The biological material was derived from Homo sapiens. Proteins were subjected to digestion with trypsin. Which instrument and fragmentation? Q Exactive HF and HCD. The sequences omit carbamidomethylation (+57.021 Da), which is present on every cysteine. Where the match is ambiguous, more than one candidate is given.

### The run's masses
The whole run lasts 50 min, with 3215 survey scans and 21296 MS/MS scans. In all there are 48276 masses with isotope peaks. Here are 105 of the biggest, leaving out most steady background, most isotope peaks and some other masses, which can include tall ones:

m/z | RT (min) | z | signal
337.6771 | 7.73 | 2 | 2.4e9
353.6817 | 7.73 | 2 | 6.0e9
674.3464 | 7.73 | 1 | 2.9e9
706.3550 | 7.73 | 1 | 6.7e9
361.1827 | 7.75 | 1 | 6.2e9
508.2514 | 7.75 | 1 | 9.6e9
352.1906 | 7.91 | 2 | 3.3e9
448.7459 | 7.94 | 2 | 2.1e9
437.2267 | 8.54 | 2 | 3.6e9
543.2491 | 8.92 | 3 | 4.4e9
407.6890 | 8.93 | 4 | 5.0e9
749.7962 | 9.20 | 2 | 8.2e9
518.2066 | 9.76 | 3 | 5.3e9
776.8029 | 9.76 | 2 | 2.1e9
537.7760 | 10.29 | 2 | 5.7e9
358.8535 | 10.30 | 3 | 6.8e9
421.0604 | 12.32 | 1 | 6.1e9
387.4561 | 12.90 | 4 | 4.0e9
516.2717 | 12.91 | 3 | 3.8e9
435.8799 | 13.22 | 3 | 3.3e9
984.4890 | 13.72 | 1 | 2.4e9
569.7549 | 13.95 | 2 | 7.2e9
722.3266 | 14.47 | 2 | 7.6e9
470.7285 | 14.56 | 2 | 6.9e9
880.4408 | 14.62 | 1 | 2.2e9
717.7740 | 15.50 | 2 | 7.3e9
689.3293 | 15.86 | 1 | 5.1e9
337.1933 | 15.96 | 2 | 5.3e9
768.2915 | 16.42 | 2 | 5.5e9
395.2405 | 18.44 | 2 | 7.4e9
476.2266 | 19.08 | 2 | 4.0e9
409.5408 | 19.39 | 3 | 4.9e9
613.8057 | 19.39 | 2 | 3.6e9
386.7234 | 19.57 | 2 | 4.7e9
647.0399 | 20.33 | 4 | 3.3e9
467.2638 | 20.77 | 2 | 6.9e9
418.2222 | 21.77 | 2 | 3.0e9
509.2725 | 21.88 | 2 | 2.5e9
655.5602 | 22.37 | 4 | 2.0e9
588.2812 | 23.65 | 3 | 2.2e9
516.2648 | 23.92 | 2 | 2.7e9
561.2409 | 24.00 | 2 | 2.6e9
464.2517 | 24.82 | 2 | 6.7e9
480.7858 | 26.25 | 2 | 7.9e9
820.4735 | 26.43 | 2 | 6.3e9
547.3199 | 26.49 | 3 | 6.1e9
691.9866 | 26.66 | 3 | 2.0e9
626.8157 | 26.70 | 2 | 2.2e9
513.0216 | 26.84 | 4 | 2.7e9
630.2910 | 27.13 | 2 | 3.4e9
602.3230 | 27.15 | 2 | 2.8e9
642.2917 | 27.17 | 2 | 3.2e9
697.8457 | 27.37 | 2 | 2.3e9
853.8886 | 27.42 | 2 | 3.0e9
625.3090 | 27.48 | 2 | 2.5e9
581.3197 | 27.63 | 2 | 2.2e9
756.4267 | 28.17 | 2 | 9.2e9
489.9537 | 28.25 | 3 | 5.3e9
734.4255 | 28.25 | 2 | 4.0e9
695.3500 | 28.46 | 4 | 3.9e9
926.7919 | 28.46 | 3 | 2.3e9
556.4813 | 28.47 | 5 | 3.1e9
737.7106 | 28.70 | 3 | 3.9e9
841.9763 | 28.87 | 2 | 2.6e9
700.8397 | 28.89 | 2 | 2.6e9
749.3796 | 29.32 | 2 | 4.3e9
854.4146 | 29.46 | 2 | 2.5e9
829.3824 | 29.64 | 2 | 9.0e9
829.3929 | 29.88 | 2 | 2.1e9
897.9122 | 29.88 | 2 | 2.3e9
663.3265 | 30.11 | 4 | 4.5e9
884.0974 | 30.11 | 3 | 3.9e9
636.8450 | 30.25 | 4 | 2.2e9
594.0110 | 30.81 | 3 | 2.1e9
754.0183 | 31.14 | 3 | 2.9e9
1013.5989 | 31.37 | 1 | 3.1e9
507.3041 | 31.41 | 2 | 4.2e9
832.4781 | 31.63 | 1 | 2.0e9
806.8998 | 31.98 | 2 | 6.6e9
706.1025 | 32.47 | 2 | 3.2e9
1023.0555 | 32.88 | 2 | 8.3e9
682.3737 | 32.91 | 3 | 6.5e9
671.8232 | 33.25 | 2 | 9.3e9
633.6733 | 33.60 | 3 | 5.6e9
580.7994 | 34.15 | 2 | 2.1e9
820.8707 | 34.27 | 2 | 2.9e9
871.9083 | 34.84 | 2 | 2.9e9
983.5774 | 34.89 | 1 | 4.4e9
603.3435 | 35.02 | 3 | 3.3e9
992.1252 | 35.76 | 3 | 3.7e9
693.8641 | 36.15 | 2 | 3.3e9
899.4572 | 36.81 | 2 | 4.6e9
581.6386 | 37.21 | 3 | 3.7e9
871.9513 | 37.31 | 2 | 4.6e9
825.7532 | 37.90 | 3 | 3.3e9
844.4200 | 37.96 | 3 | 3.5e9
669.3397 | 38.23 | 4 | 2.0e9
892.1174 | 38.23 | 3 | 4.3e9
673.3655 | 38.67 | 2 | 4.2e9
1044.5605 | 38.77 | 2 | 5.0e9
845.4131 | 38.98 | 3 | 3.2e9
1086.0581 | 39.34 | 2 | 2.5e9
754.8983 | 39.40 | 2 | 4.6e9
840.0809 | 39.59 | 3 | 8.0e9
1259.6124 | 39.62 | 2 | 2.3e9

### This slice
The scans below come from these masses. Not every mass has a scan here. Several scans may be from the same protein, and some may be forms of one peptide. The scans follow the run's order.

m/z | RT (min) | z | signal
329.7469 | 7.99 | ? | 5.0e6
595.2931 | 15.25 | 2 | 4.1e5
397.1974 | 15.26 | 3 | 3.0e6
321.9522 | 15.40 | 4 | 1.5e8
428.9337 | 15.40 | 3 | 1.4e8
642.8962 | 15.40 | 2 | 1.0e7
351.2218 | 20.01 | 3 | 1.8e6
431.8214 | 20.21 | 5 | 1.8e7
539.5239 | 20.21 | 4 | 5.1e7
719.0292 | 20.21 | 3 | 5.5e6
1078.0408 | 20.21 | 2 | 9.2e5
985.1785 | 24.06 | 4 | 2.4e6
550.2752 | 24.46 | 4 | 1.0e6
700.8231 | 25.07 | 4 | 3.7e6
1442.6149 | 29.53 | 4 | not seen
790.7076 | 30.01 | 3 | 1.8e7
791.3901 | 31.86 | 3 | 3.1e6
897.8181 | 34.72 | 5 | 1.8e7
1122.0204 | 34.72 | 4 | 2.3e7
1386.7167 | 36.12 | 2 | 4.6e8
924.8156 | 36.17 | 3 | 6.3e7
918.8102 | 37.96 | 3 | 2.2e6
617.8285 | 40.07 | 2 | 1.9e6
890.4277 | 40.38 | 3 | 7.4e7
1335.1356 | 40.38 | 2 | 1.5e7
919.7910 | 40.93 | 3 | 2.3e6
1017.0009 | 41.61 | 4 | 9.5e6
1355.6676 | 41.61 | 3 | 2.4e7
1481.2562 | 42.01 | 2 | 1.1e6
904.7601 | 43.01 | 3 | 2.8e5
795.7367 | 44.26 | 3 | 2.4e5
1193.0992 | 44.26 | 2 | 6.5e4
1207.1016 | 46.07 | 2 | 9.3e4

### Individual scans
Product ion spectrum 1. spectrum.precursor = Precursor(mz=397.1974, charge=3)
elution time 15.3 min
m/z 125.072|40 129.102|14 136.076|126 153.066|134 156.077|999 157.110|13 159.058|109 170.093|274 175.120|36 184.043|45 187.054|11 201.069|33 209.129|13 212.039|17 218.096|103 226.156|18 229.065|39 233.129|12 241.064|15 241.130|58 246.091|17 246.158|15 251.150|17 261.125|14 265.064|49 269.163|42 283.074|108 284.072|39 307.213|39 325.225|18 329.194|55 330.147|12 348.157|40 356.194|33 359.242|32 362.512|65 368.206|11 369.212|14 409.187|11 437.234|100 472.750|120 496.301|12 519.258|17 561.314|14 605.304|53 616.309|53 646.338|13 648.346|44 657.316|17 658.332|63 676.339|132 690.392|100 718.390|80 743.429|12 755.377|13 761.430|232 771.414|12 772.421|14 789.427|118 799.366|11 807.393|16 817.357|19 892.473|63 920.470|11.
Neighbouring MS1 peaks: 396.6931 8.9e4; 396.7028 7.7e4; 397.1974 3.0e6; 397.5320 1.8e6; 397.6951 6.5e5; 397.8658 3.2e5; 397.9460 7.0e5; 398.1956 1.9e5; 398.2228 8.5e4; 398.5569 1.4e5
Top candidate: NMATRPYSIH (prob. 0.99)
Interpreted peaks: y1 at 156.077, Y immonium at 136.076, y8(2+) at 472.750, a2 at 218.096, y7(2+) at 437.234, ATR internal at 329.194, y5 at 616.309, y2 at 269.163, PYS internal at 348.157, b2-NH3 at 229.065, y3 at 356.194, b7-NH3 at 817.357, y2-H2O at 251.150, y4 at 519.258, b2 at 246.091, PY internal at 261.125, y6 at 772.421, y6-NH3 at 755.377, PY-CO internal at 233.129, PYS-H2O internal at 330.147, b7-NH3(2+) at 409.187

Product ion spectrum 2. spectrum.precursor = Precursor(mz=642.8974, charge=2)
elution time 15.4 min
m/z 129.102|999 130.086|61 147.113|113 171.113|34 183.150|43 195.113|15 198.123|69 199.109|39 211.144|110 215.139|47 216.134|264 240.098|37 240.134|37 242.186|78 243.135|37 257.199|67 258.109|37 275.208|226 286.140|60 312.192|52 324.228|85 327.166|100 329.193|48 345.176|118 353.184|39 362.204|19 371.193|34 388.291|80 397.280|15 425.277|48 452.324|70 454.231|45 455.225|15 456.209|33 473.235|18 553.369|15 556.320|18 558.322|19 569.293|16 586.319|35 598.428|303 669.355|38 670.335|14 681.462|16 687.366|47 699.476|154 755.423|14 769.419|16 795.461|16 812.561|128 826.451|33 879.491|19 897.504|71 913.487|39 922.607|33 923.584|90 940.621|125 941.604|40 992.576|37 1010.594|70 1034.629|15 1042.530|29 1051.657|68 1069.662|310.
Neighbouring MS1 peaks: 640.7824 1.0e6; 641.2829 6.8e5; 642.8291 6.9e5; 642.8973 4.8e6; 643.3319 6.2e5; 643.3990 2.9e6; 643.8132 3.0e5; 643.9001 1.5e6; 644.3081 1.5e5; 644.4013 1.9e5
Top candidate: SKEQLTPLIKK (prob. 0.99)
Interpreted peaks: y1-H2O at 129.102, y9 at 1069.662, y5 at 598.428, b2 at 216.134, y2 at 275.208, y6 at 699.476, y7 at 812.561, y8 at 940.621, b3 at 345.176, y1 at 147.113, PL internal at 211.144, b3-H2O at 327.166, y8-NH3 at 923.584, PLI internal at 324.228, y3 at 388.291, IK internal at 242.186, b8 at 897.504, b9 at 1010.594, PLIK internal at 452.324, b2-H2O at 198.123, y9-H2O at 1051.657, y2-H2O at 257.199, y1-NH3 at 130.086, LTP internal at 312.192, LTPL internal at 425.277, LT internal at 215.139, b6 at 687.366, PL-CO internal at 183.150, b2-NH3 at 199.109, EQL-H2O internal at 353.184, b6-H2O at 669.355, EQ internal at 258.109, b9-H2O at 992.576, EQ-H2O internal at 240.098, b5 at 586.319, EQL internal at 371.193, b4-NH3 at 456.209, y8-H2O at 922.607, b8-H2O at 879.491, a5 at 558.322, b4 at 473.235, b5-NH3 at 569.293, y6-H2O at 681.462, b4-H2O at 455.225, b6-NH3 at 670.335

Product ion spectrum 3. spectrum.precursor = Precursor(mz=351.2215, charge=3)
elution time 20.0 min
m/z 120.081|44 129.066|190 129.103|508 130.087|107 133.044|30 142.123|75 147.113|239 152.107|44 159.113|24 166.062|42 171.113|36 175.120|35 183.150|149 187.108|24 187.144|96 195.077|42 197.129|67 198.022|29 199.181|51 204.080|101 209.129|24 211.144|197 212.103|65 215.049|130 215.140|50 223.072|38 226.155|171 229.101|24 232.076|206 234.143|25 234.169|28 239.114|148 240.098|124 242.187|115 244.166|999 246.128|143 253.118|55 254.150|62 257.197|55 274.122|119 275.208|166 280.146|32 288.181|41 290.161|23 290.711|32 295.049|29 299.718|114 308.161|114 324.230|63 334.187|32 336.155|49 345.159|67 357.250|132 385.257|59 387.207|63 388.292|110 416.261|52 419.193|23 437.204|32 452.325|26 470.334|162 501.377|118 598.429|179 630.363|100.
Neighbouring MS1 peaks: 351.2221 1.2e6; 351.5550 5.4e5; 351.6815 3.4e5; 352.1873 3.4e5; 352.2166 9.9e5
Against scan 2, this peptide measures about 233.14 Da lighter. The peaks in common include that scan's y1, y2, y3 and y5. Moved by the same mass: that scan's b4 to 240.098 (b2 here).
Top candidate: (-18.01)-EQLTPLIKK (prob. 0.70); else none of these (prob. 0.30)
Interpreted peaks: y1-H2O at 129.103, y1 at 147.113, y5 at 598.429, y2 at 275.208, b2 at 240.098, y4 at 501.377, y5(2+) at 299.718, y3 at 388.292, y1-NH3 at 130.087, a2 at 212.103, PLI internal at 324.230, y2-H2O at 257.197, b3-NH3 at 336.155, b2-NH3 at 223.072, b4-NH3 at 437.204, PLIK internal at 452.325

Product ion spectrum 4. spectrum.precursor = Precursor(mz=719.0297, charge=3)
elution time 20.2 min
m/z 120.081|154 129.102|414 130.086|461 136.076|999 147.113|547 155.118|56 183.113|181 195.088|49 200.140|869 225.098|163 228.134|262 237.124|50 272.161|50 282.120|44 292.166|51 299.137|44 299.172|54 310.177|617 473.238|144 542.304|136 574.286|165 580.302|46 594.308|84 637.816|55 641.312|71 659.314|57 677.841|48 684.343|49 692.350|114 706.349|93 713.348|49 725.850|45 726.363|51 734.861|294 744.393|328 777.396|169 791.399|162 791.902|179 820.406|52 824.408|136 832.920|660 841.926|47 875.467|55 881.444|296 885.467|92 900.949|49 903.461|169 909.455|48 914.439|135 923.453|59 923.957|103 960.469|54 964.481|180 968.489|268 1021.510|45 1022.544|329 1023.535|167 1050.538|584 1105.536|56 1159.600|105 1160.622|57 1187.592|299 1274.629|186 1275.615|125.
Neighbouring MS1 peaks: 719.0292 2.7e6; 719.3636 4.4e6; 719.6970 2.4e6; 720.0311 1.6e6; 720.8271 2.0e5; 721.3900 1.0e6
Top candidate: NLASRPYTFHSHGITYYK (prob. 0.99)
Interpreted peaks: Y immonium at 136.076, a2 at 200.140, b15-H2O(2+) at 832.920, y2 at 310.177, b9 at 1050.538, y1 at 147.113, y1-NH3 at 130.086, y1-H2O at 129.102, a9 at 1022.544, y6 at 744.393, b10 at 1187.592, y7 at 881.444, b13(2+) at 734.861, y8 at 968.489, b2 at 228.134, b11 at 1274.629, y16(2+) at 964.481, b14(2+) iso1 at 791.902, b8 at 903.461, y4 at 574.286, HS internal at 225.098, b14(2+) at 791.399, F immonium at 120.081, y3 at 473.238, b5 at 542.304, b16-H2O(2+) at 914.439, a10 at 1159.600, b16(2+) iso1 at 923.957, b12(2+) at 706.349, b8-H2O at 885.467, b10(2+) at 594.308, b16(2+) at 923.453, y9 at 1105.536, b11(2+) at 637.816, b3 at 299.172, y2-H2O at 292.166, LAS internal at 272.161, y3(2+) at 237.124, precursor-NH3(3+) at 713.348, HG internal at 195.088, b15(2+) at 841.926, b13-H2O(2+) at 725.850, SHG internal at 282.120

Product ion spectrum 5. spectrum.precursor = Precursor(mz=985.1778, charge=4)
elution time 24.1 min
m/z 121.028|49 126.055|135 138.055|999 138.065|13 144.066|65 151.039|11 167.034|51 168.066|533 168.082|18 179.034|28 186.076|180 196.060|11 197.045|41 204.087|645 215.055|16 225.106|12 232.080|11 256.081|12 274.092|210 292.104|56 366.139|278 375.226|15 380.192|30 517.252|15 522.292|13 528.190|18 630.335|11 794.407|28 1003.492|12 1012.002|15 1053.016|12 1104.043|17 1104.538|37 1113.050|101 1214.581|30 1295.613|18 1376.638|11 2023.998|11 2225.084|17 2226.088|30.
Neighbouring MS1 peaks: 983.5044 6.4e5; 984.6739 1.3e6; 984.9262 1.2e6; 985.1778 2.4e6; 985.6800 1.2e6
Top candidate: ELHHLQEQN(+1913.68)VSNAFLDK selected as M+2 (prob. 0.90)
Interpreted peaks: HexNAc fragment oxonium at 138.055, HexNAc oxonium at 204.087, HexNAc-2H2O oxonium at 168.066, HexHexNAc oxonium at 366.139, NeuAc-H2O oxonium at 274.092, HexNAc-H2O oxonium at 186.076, Y1(2+) at 1113.050, HexNAc fragment oxonium at 144.066, NeuAc oxonium at 292.104, b3 at 380.192, Y1 iso1 at 2226.088, Y2(2+) at 1214.581, y7 at 794.407, Hex2HexNAc oxonium at 528.190, Y3(2+) at 1295.613, Y1 at 2225.084, b4 at 517.252, y3 at 375.226, y4 at 522.292, Y4(2+) at 1376.638, b5 at 630.335

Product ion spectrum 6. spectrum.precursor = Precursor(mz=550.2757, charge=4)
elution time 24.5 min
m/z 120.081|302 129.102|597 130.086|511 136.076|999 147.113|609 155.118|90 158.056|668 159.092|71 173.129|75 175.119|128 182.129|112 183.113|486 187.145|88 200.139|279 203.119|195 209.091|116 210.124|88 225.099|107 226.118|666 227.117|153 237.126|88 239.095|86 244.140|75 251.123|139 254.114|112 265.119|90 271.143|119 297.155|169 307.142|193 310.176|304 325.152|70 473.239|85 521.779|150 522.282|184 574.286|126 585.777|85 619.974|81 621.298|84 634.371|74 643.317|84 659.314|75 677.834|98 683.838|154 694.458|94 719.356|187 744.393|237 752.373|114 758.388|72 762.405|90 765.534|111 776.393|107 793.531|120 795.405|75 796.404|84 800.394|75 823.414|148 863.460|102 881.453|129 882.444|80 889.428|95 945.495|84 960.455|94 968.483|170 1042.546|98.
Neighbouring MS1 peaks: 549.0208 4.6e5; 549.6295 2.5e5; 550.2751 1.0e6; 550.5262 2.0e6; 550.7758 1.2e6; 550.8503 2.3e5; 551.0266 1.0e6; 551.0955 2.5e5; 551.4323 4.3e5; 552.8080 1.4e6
Against scan 4, the neutral mass is about 43.01 Da heavier. Shared peaks include scan 4's y1, y2, y3, y3(2+), y4, y6, y7 and y8. Shifted by that mass, divided by the ion's charge: that scan's b2 to 271.143, b11(2+) to 659.314.
Top candidate: (+43.01)-NLASRPYTFHSHGITYYK (prob. 0.90)
Interpreted peaks: Y immonium at 136.076, b1 at 158.056, y1 at 147.113, y1-H2O at 129.102, y1-NH3 at 130.086, y2 at 310.176, F immonium at 120.081, y6 at 744.393, y8 at 968.483, y7 at 881.453, y4 at 574.286, b2 at 271.143, b2-NH3 at 254.114, HS internal at 225.099, YT internal at 265.119, y3(2+) at 237.126, y3 at 473.239, y16(3+) at 643.317, b11(2+) at 659.314, SR internal at 244.140, b3-NH3 at 325.152

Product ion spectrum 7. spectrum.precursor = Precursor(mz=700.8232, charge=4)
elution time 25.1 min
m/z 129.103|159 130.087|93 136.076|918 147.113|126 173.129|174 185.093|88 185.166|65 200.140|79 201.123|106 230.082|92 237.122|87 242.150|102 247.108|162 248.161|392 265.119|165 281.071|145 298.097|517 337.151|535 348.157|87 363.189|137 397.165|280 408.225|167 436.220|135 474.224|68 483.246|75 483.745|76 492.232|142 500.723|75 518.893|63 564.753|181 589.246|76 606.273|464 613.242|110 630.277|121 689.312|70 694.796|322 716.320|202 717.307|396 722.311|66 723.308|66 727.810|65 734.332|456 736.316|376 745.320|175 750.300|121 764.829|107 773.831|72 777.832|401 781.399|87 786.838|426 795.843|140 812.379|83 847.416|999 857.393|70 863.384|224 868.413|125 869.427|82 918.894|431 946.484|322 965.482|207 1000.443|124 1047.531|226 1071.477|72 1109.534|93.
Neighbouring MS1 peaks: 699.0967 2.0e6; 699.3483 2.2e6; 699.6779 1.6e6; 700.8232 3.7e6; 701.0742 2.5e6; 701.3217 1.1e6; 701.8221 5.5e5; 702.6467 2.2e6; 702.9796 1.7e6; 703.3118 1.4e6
Top candidate: CHVTDHIHAGMETTYTVLQNEDTK (prob. 0.99)
Interpreted peaks: y7 at 847.416, Y immonium at 136.076, b2 at 298.097, y5 at 606.273, y6 at 734.332, b16-H2O(2+) at 918.894, b14-H2O(2+) at 786.838, y6-NH3 at 717.307, y2 at 248.161, b13-H2O(2+) at 736.316, y8 at 946.484, b12(2+) at 694.796, b3 at 397.165, y9 at 1047.531, b7 at 863.384, y6-H2O at 716.320, b10(2+) at 564.753, b13(2+) at 745.320, VT-CO internal at 173.129, TY internal at 265.119, TY-H2O internal at 247.108, y1-H2O at 129.103, y4 at 492.232, b14(2+) at 795.843, y3 at 363.189, y1 at 147.113, b8 at 1000.443, b6 at 750.300, b11(2+) at 630.277, b5 at 613.242, VT internal at 201.123, LQ internal at 242.150, y1-NH3 at 130.087, TY-CO internal at 237.122, y5-NH3 at 589.246, b8(2+) at 500.723, b9 at 1071.477, y4-H2O at 474.224

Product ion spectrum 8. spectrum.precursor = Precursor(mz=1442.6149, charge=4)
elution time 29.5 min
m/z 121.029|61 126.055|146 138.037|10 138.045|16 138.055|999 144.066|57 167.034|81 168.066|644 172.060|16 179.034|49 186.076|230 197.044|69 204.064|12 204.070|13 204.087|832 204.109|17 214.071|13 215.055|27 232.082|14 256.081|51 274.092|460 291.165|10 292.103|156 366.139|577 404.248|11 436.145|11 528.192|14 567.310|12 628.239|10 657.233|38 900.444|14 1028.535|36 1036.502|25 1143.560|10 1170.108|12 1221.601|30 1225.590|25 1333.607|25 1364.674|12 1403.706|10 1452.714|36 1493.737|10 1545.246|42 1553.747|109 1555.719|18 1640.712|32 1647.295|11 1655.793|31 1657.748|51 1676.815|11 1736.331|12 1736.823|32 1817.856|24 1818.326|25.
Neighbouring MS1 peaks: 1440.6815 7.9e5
Top candidate: ELHHLQEQNVSNAFLDKGEFYIGSK with an N-glycan of about 2864 Da, composition not settled (prob. 0.90)
Interpreted peaks: HexNAc fragment oxonium at 138.055, HexNAc oxonium at 204.087, HexNAc-2H2O oxonium at 168.066, HexHexNAc oxonium at 366.139, HexNAc-H2O oxonium at 186.076, Y1(2+) at 1553.747, HexNAc fragment oxonium at 144.066, y9 at 1028.535, Y3(2+) iso1 at 1736.823, y8 at 900.444, Hex2HexNAc oxonium at 528.192, Y3(2+) at 1736.331, y5 at 567.310, y4 at 404.248, y3 at 291.165, y10 at 1143.560, y12 at 1403.706

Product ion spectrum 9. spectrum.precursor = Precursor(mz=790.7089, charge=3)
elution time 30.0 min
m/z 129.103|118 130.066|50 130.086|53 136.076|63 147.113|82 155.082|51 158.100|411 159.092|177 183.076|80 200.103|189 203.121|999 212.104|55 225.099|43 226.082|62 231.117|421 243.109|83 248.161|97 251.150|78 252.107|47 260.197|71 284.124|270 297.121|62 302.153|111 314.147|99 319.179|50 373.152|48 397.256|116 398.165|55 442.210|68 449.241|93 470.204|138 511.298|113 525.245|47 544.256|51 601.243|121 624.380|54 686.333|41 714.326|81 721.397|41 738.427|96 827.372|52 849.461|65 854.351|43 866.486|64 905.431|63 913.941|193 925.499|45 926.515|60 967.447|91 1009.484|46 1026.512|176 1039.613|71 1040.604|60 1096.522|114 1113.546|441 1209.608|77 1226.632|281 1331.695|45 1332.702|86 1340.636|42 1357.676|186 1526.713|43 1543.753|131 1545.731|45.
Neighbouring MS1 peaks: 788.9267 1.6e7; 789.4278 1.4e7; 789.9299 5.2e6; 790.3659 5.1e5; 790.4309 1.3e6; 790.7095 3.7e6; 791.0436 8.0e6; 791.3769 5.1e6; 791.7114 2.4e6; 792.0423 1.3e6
Top candidate: MVAQNPGEWMLSCQNLNHLK (prob. 0.99)
Interpreted peaks: a2 at 203.121, y9 at 1113.546, b2 at 231.117, y10 at 1226.632, PGE internal at 284.124, y15(2+) at 913.941, AQ internal at 200.103, y11 at 1357.676, W immonium at 159.092, y8 at 1026.512, PGEW internal at 470.204, y12 at 1543.753, PGEWM internal at 601.243, y1-H2O at 129.103, y3 at 397.256, y9-NH3 at 1096.522, y4 at 511.298, b3 at 302.153, AQN internal at 314.147, y6 at 738.427, QN internal at 243.109, y1 at 147.113, PGEWML internal at 714.326, HL internal at 251.150, y10-NH3 at 1209.608, y2 at 260.197, y7-NH3 at 849.461, y7 at 866.486, y15-NH3(2+) at 905.431, NPGE internal at 398.165, NP internal at 212.104, y5 at 624.380, y1-NH3 at 130.086, b8 at 827.372, b5 at 544.256, PG internal at 155.082, GEW internal at 373.152, y8-NH3 at 1009.484, y12-NH3 at 1526.713, y11-NH3 at 1340.636, y6-NH3 at 721.397

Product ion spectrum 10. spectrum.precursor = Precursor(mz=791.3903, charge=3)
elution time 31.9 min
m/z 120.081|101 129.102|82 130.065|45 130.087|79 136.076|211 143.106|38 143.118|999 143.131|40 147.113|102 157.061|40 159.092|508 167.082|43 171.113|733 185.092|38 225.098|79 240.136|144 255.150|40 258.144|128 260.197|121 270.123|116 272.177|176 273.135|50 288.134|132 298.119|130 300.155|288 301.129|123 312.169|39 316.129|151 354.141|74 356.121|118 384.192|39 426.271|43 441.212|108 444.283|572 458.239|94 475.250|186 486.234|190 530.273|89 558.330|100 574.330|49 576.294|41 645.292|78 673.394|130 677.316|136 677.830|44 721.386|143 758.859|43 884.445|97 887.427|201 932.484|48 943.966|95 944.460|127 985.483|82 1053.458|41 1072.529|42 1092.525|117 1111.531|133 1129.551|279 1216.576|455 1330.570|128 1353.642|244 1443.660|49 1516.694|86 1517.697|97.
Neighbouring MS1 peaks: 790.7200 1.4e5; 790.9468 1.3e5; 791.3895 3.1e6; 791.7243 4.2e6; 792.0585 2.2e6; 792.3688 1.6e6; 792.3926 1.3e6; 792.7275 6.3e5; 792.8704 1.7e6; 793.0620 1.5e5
Top candidate: GLEWIGSIYHSGSTYYNPSLK (prob. 0.99)
Interpreted peaks: a2 at 143.118, b2 at 171.113, y4 at 444.283, W immonium at 159.092, y11 at 1216.576, b3 at 300.155, y10 at 1129.551, y12 at 1353.642, Y immonium at 136.076, y16(2+) at 887.427, b4 at 486.234, EW internal at 316.129, IGS-H2O internal at 240.136, y6 at 721.386, y12(2+) at 677.316, y10-H2O at 1111.531, EW-CO internal at 288.134, EW-H2O internal at 298.119, IGS internal at 258.144, y17(2+) iso1 at 944.460, YH internal at 301.129, y2 at 260.197, y19-H2O(2+) at 1092.525, y1 at 147.113, y5 at 558.330, y13 iso1 at 1517.697, y7 at 884.445, y17(2+) at 943.966, a4 at 458.239, y13 at 1516.694, y1-H2O at 129.102, y8 at 985.483, HS internal at 225.098, y1-NH3 at 130.087, YH-CO internal at 273.135, PS-H2O internal at 167.082, y13(2+) at 758.859, y4-H2O at 426.271, y9 at 1072.529, PS internal at 185.092

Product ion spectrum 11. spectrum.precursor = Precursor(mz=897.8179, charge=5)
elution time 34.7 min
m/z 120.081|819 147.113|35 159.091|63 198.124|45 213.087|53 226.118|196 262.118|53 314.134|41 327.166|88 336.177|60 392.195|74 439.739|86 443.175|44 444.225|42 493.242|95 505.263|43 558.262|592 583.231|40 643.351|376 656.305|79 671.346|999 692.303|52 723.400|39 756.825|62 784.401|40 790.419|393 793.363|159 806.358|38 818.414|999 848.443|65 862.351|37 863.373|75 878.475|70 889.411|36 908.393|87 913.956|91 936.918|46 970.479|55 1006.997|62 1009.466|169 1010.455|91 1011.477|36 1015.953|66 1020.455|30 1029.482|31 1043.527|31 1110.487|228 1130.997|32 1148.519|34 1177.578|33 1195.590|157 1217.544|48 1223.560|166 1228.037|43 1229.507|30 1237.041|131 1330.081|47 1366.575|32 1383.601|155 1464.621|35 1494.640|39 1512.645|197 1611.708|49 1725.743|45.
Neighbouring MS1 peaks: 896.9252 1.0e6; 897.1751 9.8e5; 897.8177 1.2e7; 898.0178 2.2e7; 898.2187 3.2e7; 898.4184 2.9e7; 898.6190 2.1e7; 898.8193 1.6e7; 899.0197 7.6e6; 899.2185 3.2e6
Top candidate: RDTANLFPQTSLTLHMWPDTEGTFNVECLTTDHYTGGMK (prob. 0.99)
Interpreted peaks: b7 at 818.414, b6 at 671.346, F immonium at 120.081, b5 at 558.262, a7 at 790.419, a6 at 643.351, y10 at 1110.487, y13 at 1512.645, PQ internal at 226.118, y11 at 1223.560, y7 at 793.363, y12 at 1383.601, y22(2+) at 1237.041, y5 at 493.242, b16(2+) at 913.956, PQT internal at 327.166, y8 at 908.393, y6 at 656.305, y15(2+) at 863.373, y4 at 392.195, y18(2+) at 1015.953, b15(2+) at 848.443, W immonium at 159.091, y13(2+) at 756.825, b17(2+) at 1006.997, b6(2+) at 336.177, FN internal at 262.118, PD internal at 213.087, y12(2+) at 692.303, y14 at 1611.708, y23(2+) at 1330.081, y16(2+) at 936.918, y15 at 1725.743, PQ-CO internal at 198.124, PDTE internal at 443.175, y22-H2O(2+) at 1228.037, b4 at 444.225, PDT internal at 314.134, y13-H2O at 1494.640, y14(2+) at 806.358, y1 at 147.113, y12-NH3 at 1366.575, y20(2+) at 1130.997, b9 at 1043.527

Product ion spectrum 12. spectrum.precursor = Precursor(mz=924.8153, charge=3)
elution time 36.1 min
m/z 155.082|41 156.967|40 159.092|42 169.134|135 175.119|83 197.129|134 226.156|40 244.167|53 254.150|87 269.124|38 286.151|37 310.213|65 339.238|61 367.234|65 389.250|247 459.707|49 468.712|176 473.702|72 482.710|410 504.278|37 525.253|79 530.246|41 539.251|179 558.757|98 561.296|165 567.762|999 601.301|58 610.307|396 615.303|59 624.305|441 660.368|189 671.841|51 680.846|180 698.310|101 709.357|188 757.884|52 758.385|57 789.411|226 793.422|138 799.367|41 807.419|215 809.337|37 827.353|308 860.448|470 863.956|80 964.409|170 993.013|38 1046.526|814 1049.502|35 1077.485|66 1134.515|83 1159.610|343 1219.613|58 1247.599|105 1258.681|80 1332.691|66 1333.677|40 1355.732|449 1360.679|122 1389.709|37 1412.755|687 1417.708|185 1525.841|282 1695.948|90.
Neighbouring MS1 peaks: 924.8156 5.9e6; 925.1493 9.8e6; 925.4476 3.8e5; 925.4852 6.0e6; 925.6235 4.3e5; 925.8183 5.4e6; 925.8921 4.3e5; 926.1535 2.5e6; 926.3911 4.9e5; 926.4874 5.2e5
Top candidate: ERGPEEEHLGILGPVIWAEVGDTIR (prob. 0.99)
Interpreted peaks: b10(2+) at 567.762, y9 at 1046.526, y13 at 1412.755, y8 at 860.448, y12 at 1355.732, b11(2+) at 624.305, b8(2+) at 482.710, y10 at 1159.610, b7 at 827.353, y14 at 1525.841, y3 at 389.250, y7 at 789.411, b15(2+) at 807.419, y6 at 660.368, b13(2+) at 709.357, b13 at 1417.708, b12(2+) at 680.846, b9(2+) at 539.251, b8 at 964.409, y5 at 561.296, PV-CO internal at 169.134, PV internal at 197.129, b12 at 1360.679, b11 at 1247.599, b6 at 698.310, b10-H2O(2+) at 558.757, y16 at 1695.948, GPV internal at 254.150, y1 at 175.119, b10 at 1134.515, b16(2+) at 863.956, y11 at 1258.681, b8-H2O(2+) at 473.702, a12 at 1332.691, LGPV internal at 367.234, PVI internal at 310.213, b11-H2O(2+) at 615.303, a11 at 1219.613, b14(2+) iso1 at 758.385, b14(2+) at 757.884, b12-H2O(2+) at 671.841, W immonium at 159.092, b9-H2O(2+) at 530.246, GP internal at 155.082, b2-NH3 at 269.124, b7-H2O at 809.337, a13 at 1389.709, b2 at 286.151, y4 at 504.278

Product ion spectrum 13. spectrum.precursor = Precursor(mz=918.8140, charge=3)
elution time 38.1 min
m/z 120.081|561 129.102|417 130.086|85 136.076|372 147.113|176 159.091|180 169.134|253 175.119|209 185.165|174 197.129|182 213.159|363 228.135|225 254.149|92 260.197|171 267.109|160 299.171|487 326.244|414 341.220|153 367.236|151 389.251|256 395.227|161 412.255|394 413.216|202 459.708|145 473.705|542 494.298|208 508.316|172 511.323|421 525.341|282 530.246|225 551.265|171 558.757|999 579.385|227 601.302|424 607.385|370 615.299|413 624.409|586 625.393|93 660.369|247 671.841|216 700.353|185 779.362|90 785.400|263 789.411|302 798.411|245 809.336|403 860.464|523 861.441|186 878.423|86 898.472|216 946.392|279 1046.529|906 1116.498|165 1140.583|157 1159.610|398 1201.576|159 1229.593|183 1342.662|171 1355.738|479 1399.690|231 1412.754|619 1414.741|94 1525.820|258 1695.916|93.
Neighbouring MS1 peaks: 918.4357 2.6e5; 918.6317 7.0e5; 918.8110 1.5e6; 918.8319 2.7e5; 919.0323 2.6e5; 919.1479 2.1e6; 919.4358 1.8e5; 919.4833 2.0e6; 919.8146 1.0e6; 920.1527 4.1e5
Top candidate: unknown

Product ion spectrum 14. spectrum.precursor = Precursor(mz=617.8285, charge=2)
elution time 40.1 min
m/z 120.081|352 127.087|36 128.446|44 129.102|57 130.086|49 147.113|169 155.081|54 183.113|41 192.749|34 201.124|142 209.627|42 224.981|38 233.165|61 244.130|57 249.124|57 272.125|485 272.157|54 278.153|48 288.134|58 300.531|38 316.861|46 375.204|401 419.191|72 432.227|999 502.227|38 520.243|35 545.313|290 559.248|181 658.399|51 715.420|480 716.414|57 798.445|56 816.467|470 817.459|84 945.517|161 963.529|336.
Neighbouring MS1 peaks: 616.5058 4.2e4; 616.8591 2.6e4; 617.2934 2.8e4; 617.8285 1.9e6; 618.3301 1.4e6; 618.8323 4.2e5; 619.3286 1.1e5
Top candidate: (+43.01)-DIFTGLIGPMK (prob. 0.85); else none of these (prob. 0.15)
Interpreted peaks: y4 at 432.227, b2 at 272.125, y7 at 715.420, y8 at 816.467, y3 at 375.204, F immonium at 120.081, y9 at 963.529, y5 at 545.313, b5-H2O at 559.248, y1 at 147.113, y9-H2O at 945.517, b3 at 419.191, y1-H2O at 129.102, a2 at 244.130, FT internal at 249.124, y8-H2O at 798.445, GP internal at 155.081, y6 at 658.399, y1-NH3 at 130.086, y2 at 278.153, b4-H2O at 502.227, GP-CO internal at 127.087, b4 at 520.243

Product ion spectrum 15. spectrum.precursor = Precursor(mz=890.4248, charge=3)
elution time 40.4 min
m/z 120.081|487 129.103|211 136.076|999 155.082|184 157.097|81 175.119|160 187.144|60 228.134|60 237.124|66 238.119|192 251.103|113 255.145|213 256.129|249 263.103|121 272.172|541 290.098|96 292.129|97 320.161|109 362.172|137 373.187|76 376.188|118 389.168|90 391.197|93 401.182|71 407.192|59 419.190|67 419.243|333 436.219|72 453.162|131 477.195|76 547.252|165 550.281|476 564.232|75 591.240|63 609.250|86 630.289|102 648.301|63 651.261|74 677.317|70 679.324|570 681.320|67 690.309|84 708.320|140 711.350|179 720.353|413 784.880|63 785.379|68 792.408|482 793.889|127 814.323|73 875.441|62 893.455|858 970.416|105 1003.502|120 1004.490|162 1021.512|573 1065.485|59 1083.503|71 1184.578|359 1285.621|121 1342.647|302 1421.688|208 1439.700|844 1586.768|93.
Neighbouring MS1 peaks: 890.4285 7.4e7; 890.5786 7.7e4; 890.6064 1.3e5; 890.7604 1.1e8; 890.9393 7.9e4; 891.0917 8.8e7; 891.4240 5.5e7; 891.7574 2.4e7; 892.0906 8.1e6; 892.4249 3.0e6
Top candidate: GVYSSDVFDIFPGTYQTLEMFPR (prob. 0.99)
Interpreted peaks: Y immonium at 136.076, y7 at 893.455, y12 at 1439.700, y8 at 1021.512, y5 at 679.324, y2 at 272.172, F immonium at 120.081, y6 at 792.408, y4 at 550.281, y12(2+) at 720.353, y9 at 1184.578, y3 at 419.243, y11 at 1342.647, PGT internal at 256.129, y2-NH3 at 255.145, a2 at 129.103, y12-H2O at 1421.688, PGT-H2O internal at 238.119, PG internal at 155.082, y12-H2O(2+) at 711.350, PGTYQ internal at 547.252, y8-NH3 at 1004.490, y1 at 175.119, b7 at 708.320, DVF internal at 362.172, YSSD internal at 453.162, y13(2+) at 793.889, y10 at 1285.621, FD internal at 263.103, y8-H2O at 1003.502, FDI internal at 376.188, YS internal at 251.103, b3 at 320.161, b9 at 970.416, YQ internal at 292.129, SSD internal at 290.098, y13 at 1586.768, SSDV internal at 389.168, b6 at 609.250, b7-H2O at 690.309, b2 at 157.097, DVFD internal at 477.195, b10 at 1083.503, y13-NH3(2+) at 785.379, PGTY internal at 419.190, y13-H2O(2+) at 784.880, b6-H2O at 591.240, PGTYQT internal at 648.301, y7-H2O at 875.441, b4 at 407.192, b10-H2O at 1065.485

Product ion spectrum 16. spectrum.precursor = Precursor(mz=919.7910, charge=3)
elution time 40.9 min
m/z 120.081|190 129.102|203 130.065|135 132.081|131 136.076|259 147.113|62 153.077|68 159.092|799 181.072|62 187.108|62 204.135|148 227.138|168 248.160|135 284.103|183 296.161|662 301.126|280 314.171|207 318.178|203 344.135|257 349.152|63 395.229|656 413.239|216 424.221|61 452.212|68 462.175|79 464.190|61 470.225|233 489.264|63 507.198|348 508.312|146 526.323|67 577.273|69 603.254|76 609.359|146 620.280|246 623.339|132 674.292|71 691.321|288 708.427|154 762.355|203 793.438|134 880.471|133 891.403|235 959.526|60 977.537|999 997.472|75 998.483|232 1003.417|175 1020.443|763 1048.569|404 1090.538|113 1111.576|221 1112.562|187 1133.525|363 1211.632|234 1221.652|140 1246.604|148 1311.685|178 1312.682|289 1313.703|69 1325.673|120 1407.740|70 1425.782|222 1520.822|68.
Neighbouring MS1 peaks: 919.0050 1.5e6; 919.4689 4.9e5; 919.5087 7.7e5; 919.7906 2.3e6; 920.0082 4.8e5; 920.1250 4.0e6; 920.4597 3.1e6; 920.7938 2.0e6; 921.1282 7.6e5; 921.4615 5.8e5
Top candidate: (+43.01)-HYYIAAEEIIWNYAPSGIDIFTK (prob. 0.85); else none of these (prob. 0.15)
Interpreted peaks: y9 at 977.537, W immonium at 159.092, b8 at 1020.443, y3 at 395.229, y10 at 1048.569, b9 at 1133.525, b3 at 507.198, b5 at 691.321, Y immonium at 136.076, b2 at 344.135, b4 at 620.280, b7 at 891.403, y11 at 1211.632, PSGID internal at 470.225, b6 at 762.355, y1-H2O at 129.102, F immonium at 120.081, b10 at 1246.604, y4 at 508.312, y2 at 248.160, y7 at 793.438, y8 at 880.471, y5 at 623.339, y12 at 1325.673, IWNY internal at 577.273, a1 at 153.077, y9(2+) at 489.264, NYA internal at 349.152, b1 at 181.072, y1 at 147.113, WNY internal at 464.190, y9-H2O at 959.526

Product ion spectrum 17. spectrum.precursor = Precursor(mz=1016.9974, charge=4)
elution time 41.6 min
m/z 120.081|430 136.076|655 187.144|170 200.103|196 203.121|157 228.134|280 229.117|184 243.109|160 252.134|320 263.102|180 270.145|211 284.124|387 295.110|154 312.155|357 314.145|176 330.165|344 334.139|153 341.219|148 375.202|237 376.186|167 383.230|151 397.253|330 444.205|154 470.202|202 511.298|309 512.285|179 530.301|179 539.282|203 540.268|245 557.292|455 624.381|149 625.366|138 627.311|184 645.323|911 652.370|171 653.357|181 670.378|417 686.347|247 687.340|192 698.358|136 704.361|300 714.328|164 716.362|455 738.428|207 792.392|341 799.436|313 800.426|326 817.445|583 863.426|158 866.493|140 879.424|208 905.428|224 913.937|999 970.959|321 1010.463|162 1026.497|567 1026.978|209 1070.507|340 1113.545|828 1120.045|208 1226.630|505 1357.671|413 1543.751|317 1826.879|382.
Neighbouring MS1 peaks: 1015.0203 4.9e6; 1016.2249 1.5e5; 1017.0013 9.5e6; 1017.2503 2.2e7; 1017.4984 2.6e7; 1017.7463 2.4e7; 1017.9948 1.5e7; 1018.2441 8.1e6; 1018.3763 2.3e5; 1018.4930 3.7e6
Compared with scan 9, the neutral mass is about 1694.86 Da heavier. Shared peaks include scan 9's y4, y5, y6, y9, y10, y11, y12 and y15(2+).
Top candidate: IDTINLFPATLFDAYMVAQNPGEWMLSCQNLNHLK (prob. 0.99)
Interpreted peaks: y15(2+) at 913.937, PATLFD internal at 645.323, y9 at 1113.545, Y immonium at 136.076, b7 at 817.445, y10 at 1226.630, b5 at 557.292, F immonium at 120.081, b6 at 670.378, y11 at 1357.671, PGE internal at 284.124, b3-H2O at 312.155, b3 at 330.165, y18(2+) at 1070.507, y3 at 397.253, b7-NH3 at 800.426, y16(2+) at 970.959, PAT-H2O internal at 252.134, y12 at 1543.751, b7-H2O at 799.436, y4 at 511.298, IN internal at 228.134, b5-NH3 at 540.268, NLF internal at 375.202, y15-NH3(2+) at 905.428, PAT internal at 270.145, y19(2+) at 1120.045, y6 at 738.428, b5-H2O at 539.282, PGEW internal at 470.202, AQ internal at 200.103, b2 at 229.117, FD internal at 263.102, PATLF internal at 530.301, AQN internal at 314.145, b6-H2O at 652.370, LFD internal at 376.186, PGEWML internal at 714.328, QN internal at 243.109, YM internal at 295.110, DTIN internal at 444.205, FDA internal at 334.139, PATL internal at 383.230, y5 at 624.381, INL internal at 341.219

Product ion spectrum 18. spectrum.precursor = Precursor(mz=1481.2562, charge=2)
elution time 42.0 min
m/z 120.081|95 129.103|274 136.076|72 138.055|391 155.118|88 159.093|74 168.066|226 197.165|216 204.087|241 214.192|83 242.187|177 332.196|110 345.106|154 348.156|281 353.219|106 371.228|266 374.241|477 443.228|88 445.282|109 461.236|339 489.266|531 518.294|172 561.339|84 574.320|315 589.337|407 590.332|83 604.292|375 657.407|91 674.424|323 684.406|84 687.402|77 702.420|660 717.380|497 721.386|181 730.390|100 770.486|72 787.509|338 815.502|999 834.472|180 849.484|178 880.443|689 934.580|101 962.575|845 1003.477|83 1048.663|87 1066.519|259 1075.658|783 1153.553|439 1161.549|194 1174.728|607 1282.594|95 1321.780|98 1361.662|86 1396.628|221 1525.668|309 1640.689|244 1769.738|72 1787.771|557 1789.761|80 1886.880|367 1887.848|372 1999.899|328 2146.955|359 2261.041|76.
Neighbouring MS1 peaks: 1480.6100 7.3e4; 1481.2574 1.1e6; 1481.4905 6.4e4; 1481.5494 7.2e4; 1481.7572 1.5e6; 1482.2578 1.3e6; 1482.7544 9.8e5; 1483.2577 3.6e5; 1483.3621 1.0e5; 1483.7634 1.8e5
Top candidate: KLEFALLFLVFDENESWYLDDNIK (prob. 0.99)
Interpreted peaks: b7 at 815.502, b8 at 962.575, b9 at 1075.658, y7 at 880.443, b6 at 702.420, b10 at 1174.728, y14 at 1787.771, y4 at 489.266, y6 at 717.380, y3 at 374.241, y9 at 1153.553, b5 at 589.337, y5 at 604.292, y15 at 1886.880, y17 at 2146.955, LEFA internal at 461.236, a7 at 787.509, y16 at 1999.899, a6 at 674.424, y12 at 1525.668, EFA internal at 348.156, y1-H2O at 129.103, b3 at 371.228, y8 at 1066.519, y13 at 1640.689, y11 at 1396.628, b2 at 242.187, b4 at 518.294, DDN internal at 345.106, FAL internal at 332.196, FALL internal at 445.282, b3-H2O at 353.219, a8 at 934.580, b11 at 1321.780, y10 at 1282.594, F immonium at 120.081, a5 at 561.339, b6-H2O at 684.406, a2 at 214.192, W immonium at 159.093, Y immonium at 136.076, y14-H2O at 1769.738

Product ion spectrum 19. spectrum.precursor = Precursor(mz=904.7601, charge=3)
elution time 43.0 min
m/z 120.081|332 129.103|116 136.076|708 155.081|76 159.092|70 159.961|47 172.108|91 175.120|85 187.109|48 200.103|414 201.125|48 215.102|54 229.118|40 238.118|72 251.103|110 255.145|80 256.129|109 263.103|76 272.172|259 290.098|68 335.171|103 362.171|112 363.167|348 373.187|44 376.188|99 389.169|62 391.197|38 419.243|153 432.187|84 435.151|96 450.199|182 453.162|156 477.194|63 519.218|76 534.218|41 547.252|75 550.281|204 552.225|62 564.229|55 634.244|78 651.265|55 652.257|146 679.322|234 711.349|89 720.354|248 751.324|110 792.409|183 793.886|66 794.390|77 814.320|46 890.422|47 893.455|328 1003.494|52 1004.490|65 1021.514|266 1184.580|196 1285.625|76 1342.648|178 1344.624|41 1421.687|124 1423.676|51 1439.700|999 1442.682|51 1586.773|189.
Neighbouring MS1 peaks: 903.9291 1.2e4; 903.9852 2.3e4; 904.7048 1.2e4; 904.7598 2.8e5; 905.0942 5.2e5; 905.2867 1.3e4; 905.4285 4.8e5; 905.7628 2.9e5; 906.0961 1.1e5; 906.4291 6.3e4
Against scan 15, the neutral mass is about 43.01 Da heavier. Shared peaks include that scan's y8, y9, y10, y11, y12, y12(2+), y13 and y13(2+). Shifted by that mass: that scan's b2 to 200.103, b3 to 363.167, b4 to 450.199, b6 to 652.257, b7 to 751.324.
Top candidate: (+43.01)-GVYSSDVFDIFPGTYQTLEMFPR (prob. 0.90)
Interpreted peaks: y12 at 1439.700, Y immonium at 136.076, b2 at 200.103, b3 at 363.167, F immonium at 120.081, y7 at 893.455, y8 at 1021.514, y2 at 272.172, y12(2+) at 720.354, y5 at 679.322, y4 at 550.281, y9 at 1184.580, y13 at 1586.773, y6 at 792.409, b4 at 450.199, y11 at 1342.648, YSSD internal at 453.162, y3 at 419.243, b6 at 652.257, y12-H2O at 1421.687, DVF internal at 362.171, b7 at 751.324, YS internal at 251.103, PGT internal at 256.129, a3 at 335.171, FDI internal at 376.188, a2 at 172.108, y12-H2O(2+) at 711.349, y1 at 175.120, b4-H2O at 432.187, y2-NH3 at 255.145, b6-H2O at 634.244, y13(2+) iso1 at 794.390, FD internal at 263.103, PG internal at 155.081, b5-H2O at 519.218, y10 at 1285.625, PGTYQ internal at 547.252, PGT-H2O internal at 238.118, SSD internal at 290.098, y13(2+) at 793.886, y8-NH3 at 1004.490, SSDV internal at 389.169, DV internal at 215.102, DI-CO internal at 201.125, DV-CO internal at 187.109, DI internal at 229.118

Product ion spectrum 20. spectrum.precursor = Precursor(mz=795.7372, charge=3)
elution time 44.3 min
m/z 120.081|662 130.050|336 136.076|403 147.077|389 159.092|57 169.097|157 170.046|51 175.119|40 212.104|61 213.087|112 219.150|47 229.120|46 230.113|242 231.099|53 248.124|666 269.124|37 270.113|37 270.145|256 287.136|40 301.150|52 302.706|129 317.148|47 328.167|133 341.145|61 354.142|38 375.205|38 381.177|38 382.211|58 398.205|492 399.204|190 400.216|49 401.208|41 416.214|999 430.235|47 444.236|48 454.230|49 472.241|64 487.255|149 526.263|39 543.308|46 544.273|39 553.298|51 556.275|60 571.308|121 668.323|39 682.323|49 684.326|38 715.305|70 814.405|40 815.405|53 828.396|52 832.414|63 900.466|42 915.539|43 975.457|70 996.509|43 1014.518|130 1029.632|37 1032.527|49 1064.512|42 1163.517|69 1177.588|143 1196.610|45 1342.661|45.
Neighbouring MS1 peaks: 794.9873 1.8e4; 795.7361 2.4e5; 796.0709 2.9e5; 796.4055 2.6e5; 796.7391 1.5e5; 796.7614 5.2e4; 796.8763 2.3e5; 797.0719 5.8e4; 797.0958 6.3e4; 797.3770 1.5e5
Top candidate: AGTELVNFLSYFVELGTQPATQ (prob. 0.90)
Interpreted peaks: y4 at 416.214, y2 at 248.124, F immonium at 120.081, y4-H2O at 398.205, Y immonium at 136.076, y1 at 147.077, y1-NH3 at 130.050, PAT internal at 270.145, b3 at 230.113, PA internal at 169.097, b11-H2O at 1177.588, b10-H2O at 1014.518, b6 at 571.308, b5 at 472.241, b8 at 832.414, b4-H2O at 341.145, b3-H2O at 212.104, y2-NH3 at 231.099, y3-H2O at 301.150, b6-H2O at 553.298, LGTQ internal at 400.216, b10 at 1032.527, b5-H2O at 454.230, VE internal at 229.120, b12 at 1342.661, b8-H2O at 814.405, GTQ internal at 287.136, y5 at 544.273, b7-NH3 at 668.323, y5-H2O at 526.263, NFL internal at 375.205, y7-H2O at 684.326, GTQ-H2O internal at 269.124

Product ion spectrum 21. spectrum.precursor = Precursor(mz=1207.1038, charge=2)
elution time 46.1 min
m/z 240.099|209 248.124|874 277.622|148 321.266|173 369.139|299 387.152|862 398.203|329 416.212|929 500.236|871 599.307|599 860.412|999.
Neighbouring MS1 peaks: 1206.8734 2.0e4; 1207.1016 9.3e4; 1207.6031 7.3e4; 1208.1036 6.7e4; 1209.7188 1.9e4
Top candidate: (+27.99)-AGTELVNFLSYFVELGTQPATQ (prob. 0.40); else none of these (prob. 0.60)
Interpreted peaks: b8 at 860.412, y4 at 416.212, y2 at 248.124, b5 at 500.236, b4 at 387.152, b6 at 599.307, y4-H2O at 398.203, b4-H2O at 369.139, b3-H2O at 240.099

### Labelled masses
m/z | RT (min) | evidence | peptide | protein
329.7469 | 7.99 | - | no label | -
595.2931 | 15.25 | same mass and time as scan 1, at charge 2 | NMATRPYSIH | CP
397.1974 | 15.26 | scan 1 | NMATRPYSIH | CP
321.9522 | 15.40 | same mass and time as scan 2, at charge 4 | SKEQLTPLIKK | APOA2
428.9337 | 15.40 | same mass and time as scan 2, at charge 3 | SKEQLTPLIKK | APOA2
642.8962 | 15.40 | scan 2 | SKEQLTPLIKK | APOA2
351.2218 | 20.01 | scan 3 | (-18.01)-EQLTPLIKK (uncertain) | APOA2, if the peptide is right
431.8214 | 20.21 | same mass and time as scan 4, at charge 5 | NLASRPYTFHSHGITYYK | CP
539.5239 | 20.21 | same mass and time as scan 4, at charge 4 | NLASRPYTFHSHGITYYK | CP
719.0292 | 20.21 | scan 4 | NLASRPYTFHSHGITYYK | CP
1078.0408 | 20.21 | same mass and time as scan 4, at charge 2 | NLASRPYTFHSHGITYYK | CP
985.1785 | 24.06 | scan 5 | ELHHLQEQN(+1913.68)VSNAFLDK selected as M+2 | CP
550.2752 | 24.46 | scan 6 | (+43.01)-NLASRPYTFHSHGITYYK | CP
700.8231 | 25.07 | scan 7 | CHVTDHIHAGMETTYTVLQNEDTK | CP
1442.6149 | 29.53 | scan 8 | ELHHLQEQNVSNAFLDKGEFYIGSK, glycosylated (about 2864 Da of glycan, composition uncertain) | CP
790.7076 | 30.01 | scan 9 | MVAQNPGEWMLSCQNLNHLK | CP
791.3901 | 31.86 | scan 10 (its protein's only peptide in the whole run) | GLEWIGSIYHSGSTYYNPSLK | IGHV4-38-2 (rests on one peptide)
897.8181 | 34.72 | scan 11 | RDTANLFPQTSLTLHMWPDTEGTFNVECLTTDHYTGGMK | CP
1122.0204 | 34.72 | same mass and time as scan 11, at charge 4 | RDTANLFPQTSLTLHMWPDTEGTFNVECLTTDHYTGGMK | CP
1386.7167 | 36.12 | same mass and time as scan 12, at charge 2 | ERGPEEEHLGILGPVIWAEVGDTIR | CP
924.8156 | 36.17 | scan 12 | ERGPEEEHLGILGPVIWAEVGDTIR | CP
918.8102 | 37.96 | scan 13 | no label | -
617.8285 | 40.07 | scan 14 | (+43.01)-DIFTGLIGPMK | CP
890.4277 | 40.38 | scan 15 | GVYSSDVFDIFPGTYQTLEMFPR | CP
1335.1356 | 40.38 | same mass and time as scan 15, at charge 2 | GVYSSDVFDIFPGTYQTLEMFPR | CP
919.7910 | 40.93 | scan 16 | (+43.01)-HYYIAAEEIIWNYAPSGIDIFTK | CP
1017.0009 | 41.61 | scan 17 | IDTINLFPATLFDAYMVAQNPGEWMLSCQNLNHLK | CP
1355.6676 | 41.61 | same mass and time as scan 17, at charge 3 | IDTINLFPATLFDAYMVAQNPGEWMLSCQNLNHLK | CP
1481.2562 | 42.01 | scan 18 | KLEFALLFLVFDENESWYLDDNIK | CP
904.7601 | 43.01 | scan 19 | (+43.01)-GVYSSDVFDIFPGTYQTLEMFPR | CP
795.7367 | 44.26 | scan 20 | AGTELVNFLSYFVELGTQPATQ | APOA2
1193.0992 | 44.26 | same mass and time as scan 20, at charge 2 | AGTELVNFLSYFVELGTQPATQ | APOA2
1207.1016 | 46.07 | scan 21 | (+27.99)-AGTELVNFLSYFVELGTQPATQ (only a guess) | APOA2, if the peptide is right

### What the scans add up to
- Scans 1, 4, 5, 6, 7, 8, 9, 11, 12, 14, 15, 16, 17, 18 and 19: 13 peptides of Ceruloplasmin (CP, P00450). These scans cover residues 111-128, 311-345, 373-395, 438-462, 548-558, 672-710, 754-778, 826-835, 913-936, 1009-1031 and 1040-1063 of its 1065 residues.
- Scans 2 and 20: 2 peptides of Apolipoprotein A-II (APOA2, P02652). These scans cover residues 68-100 of its 100 residues. Scans 3 and 21 may belong here too.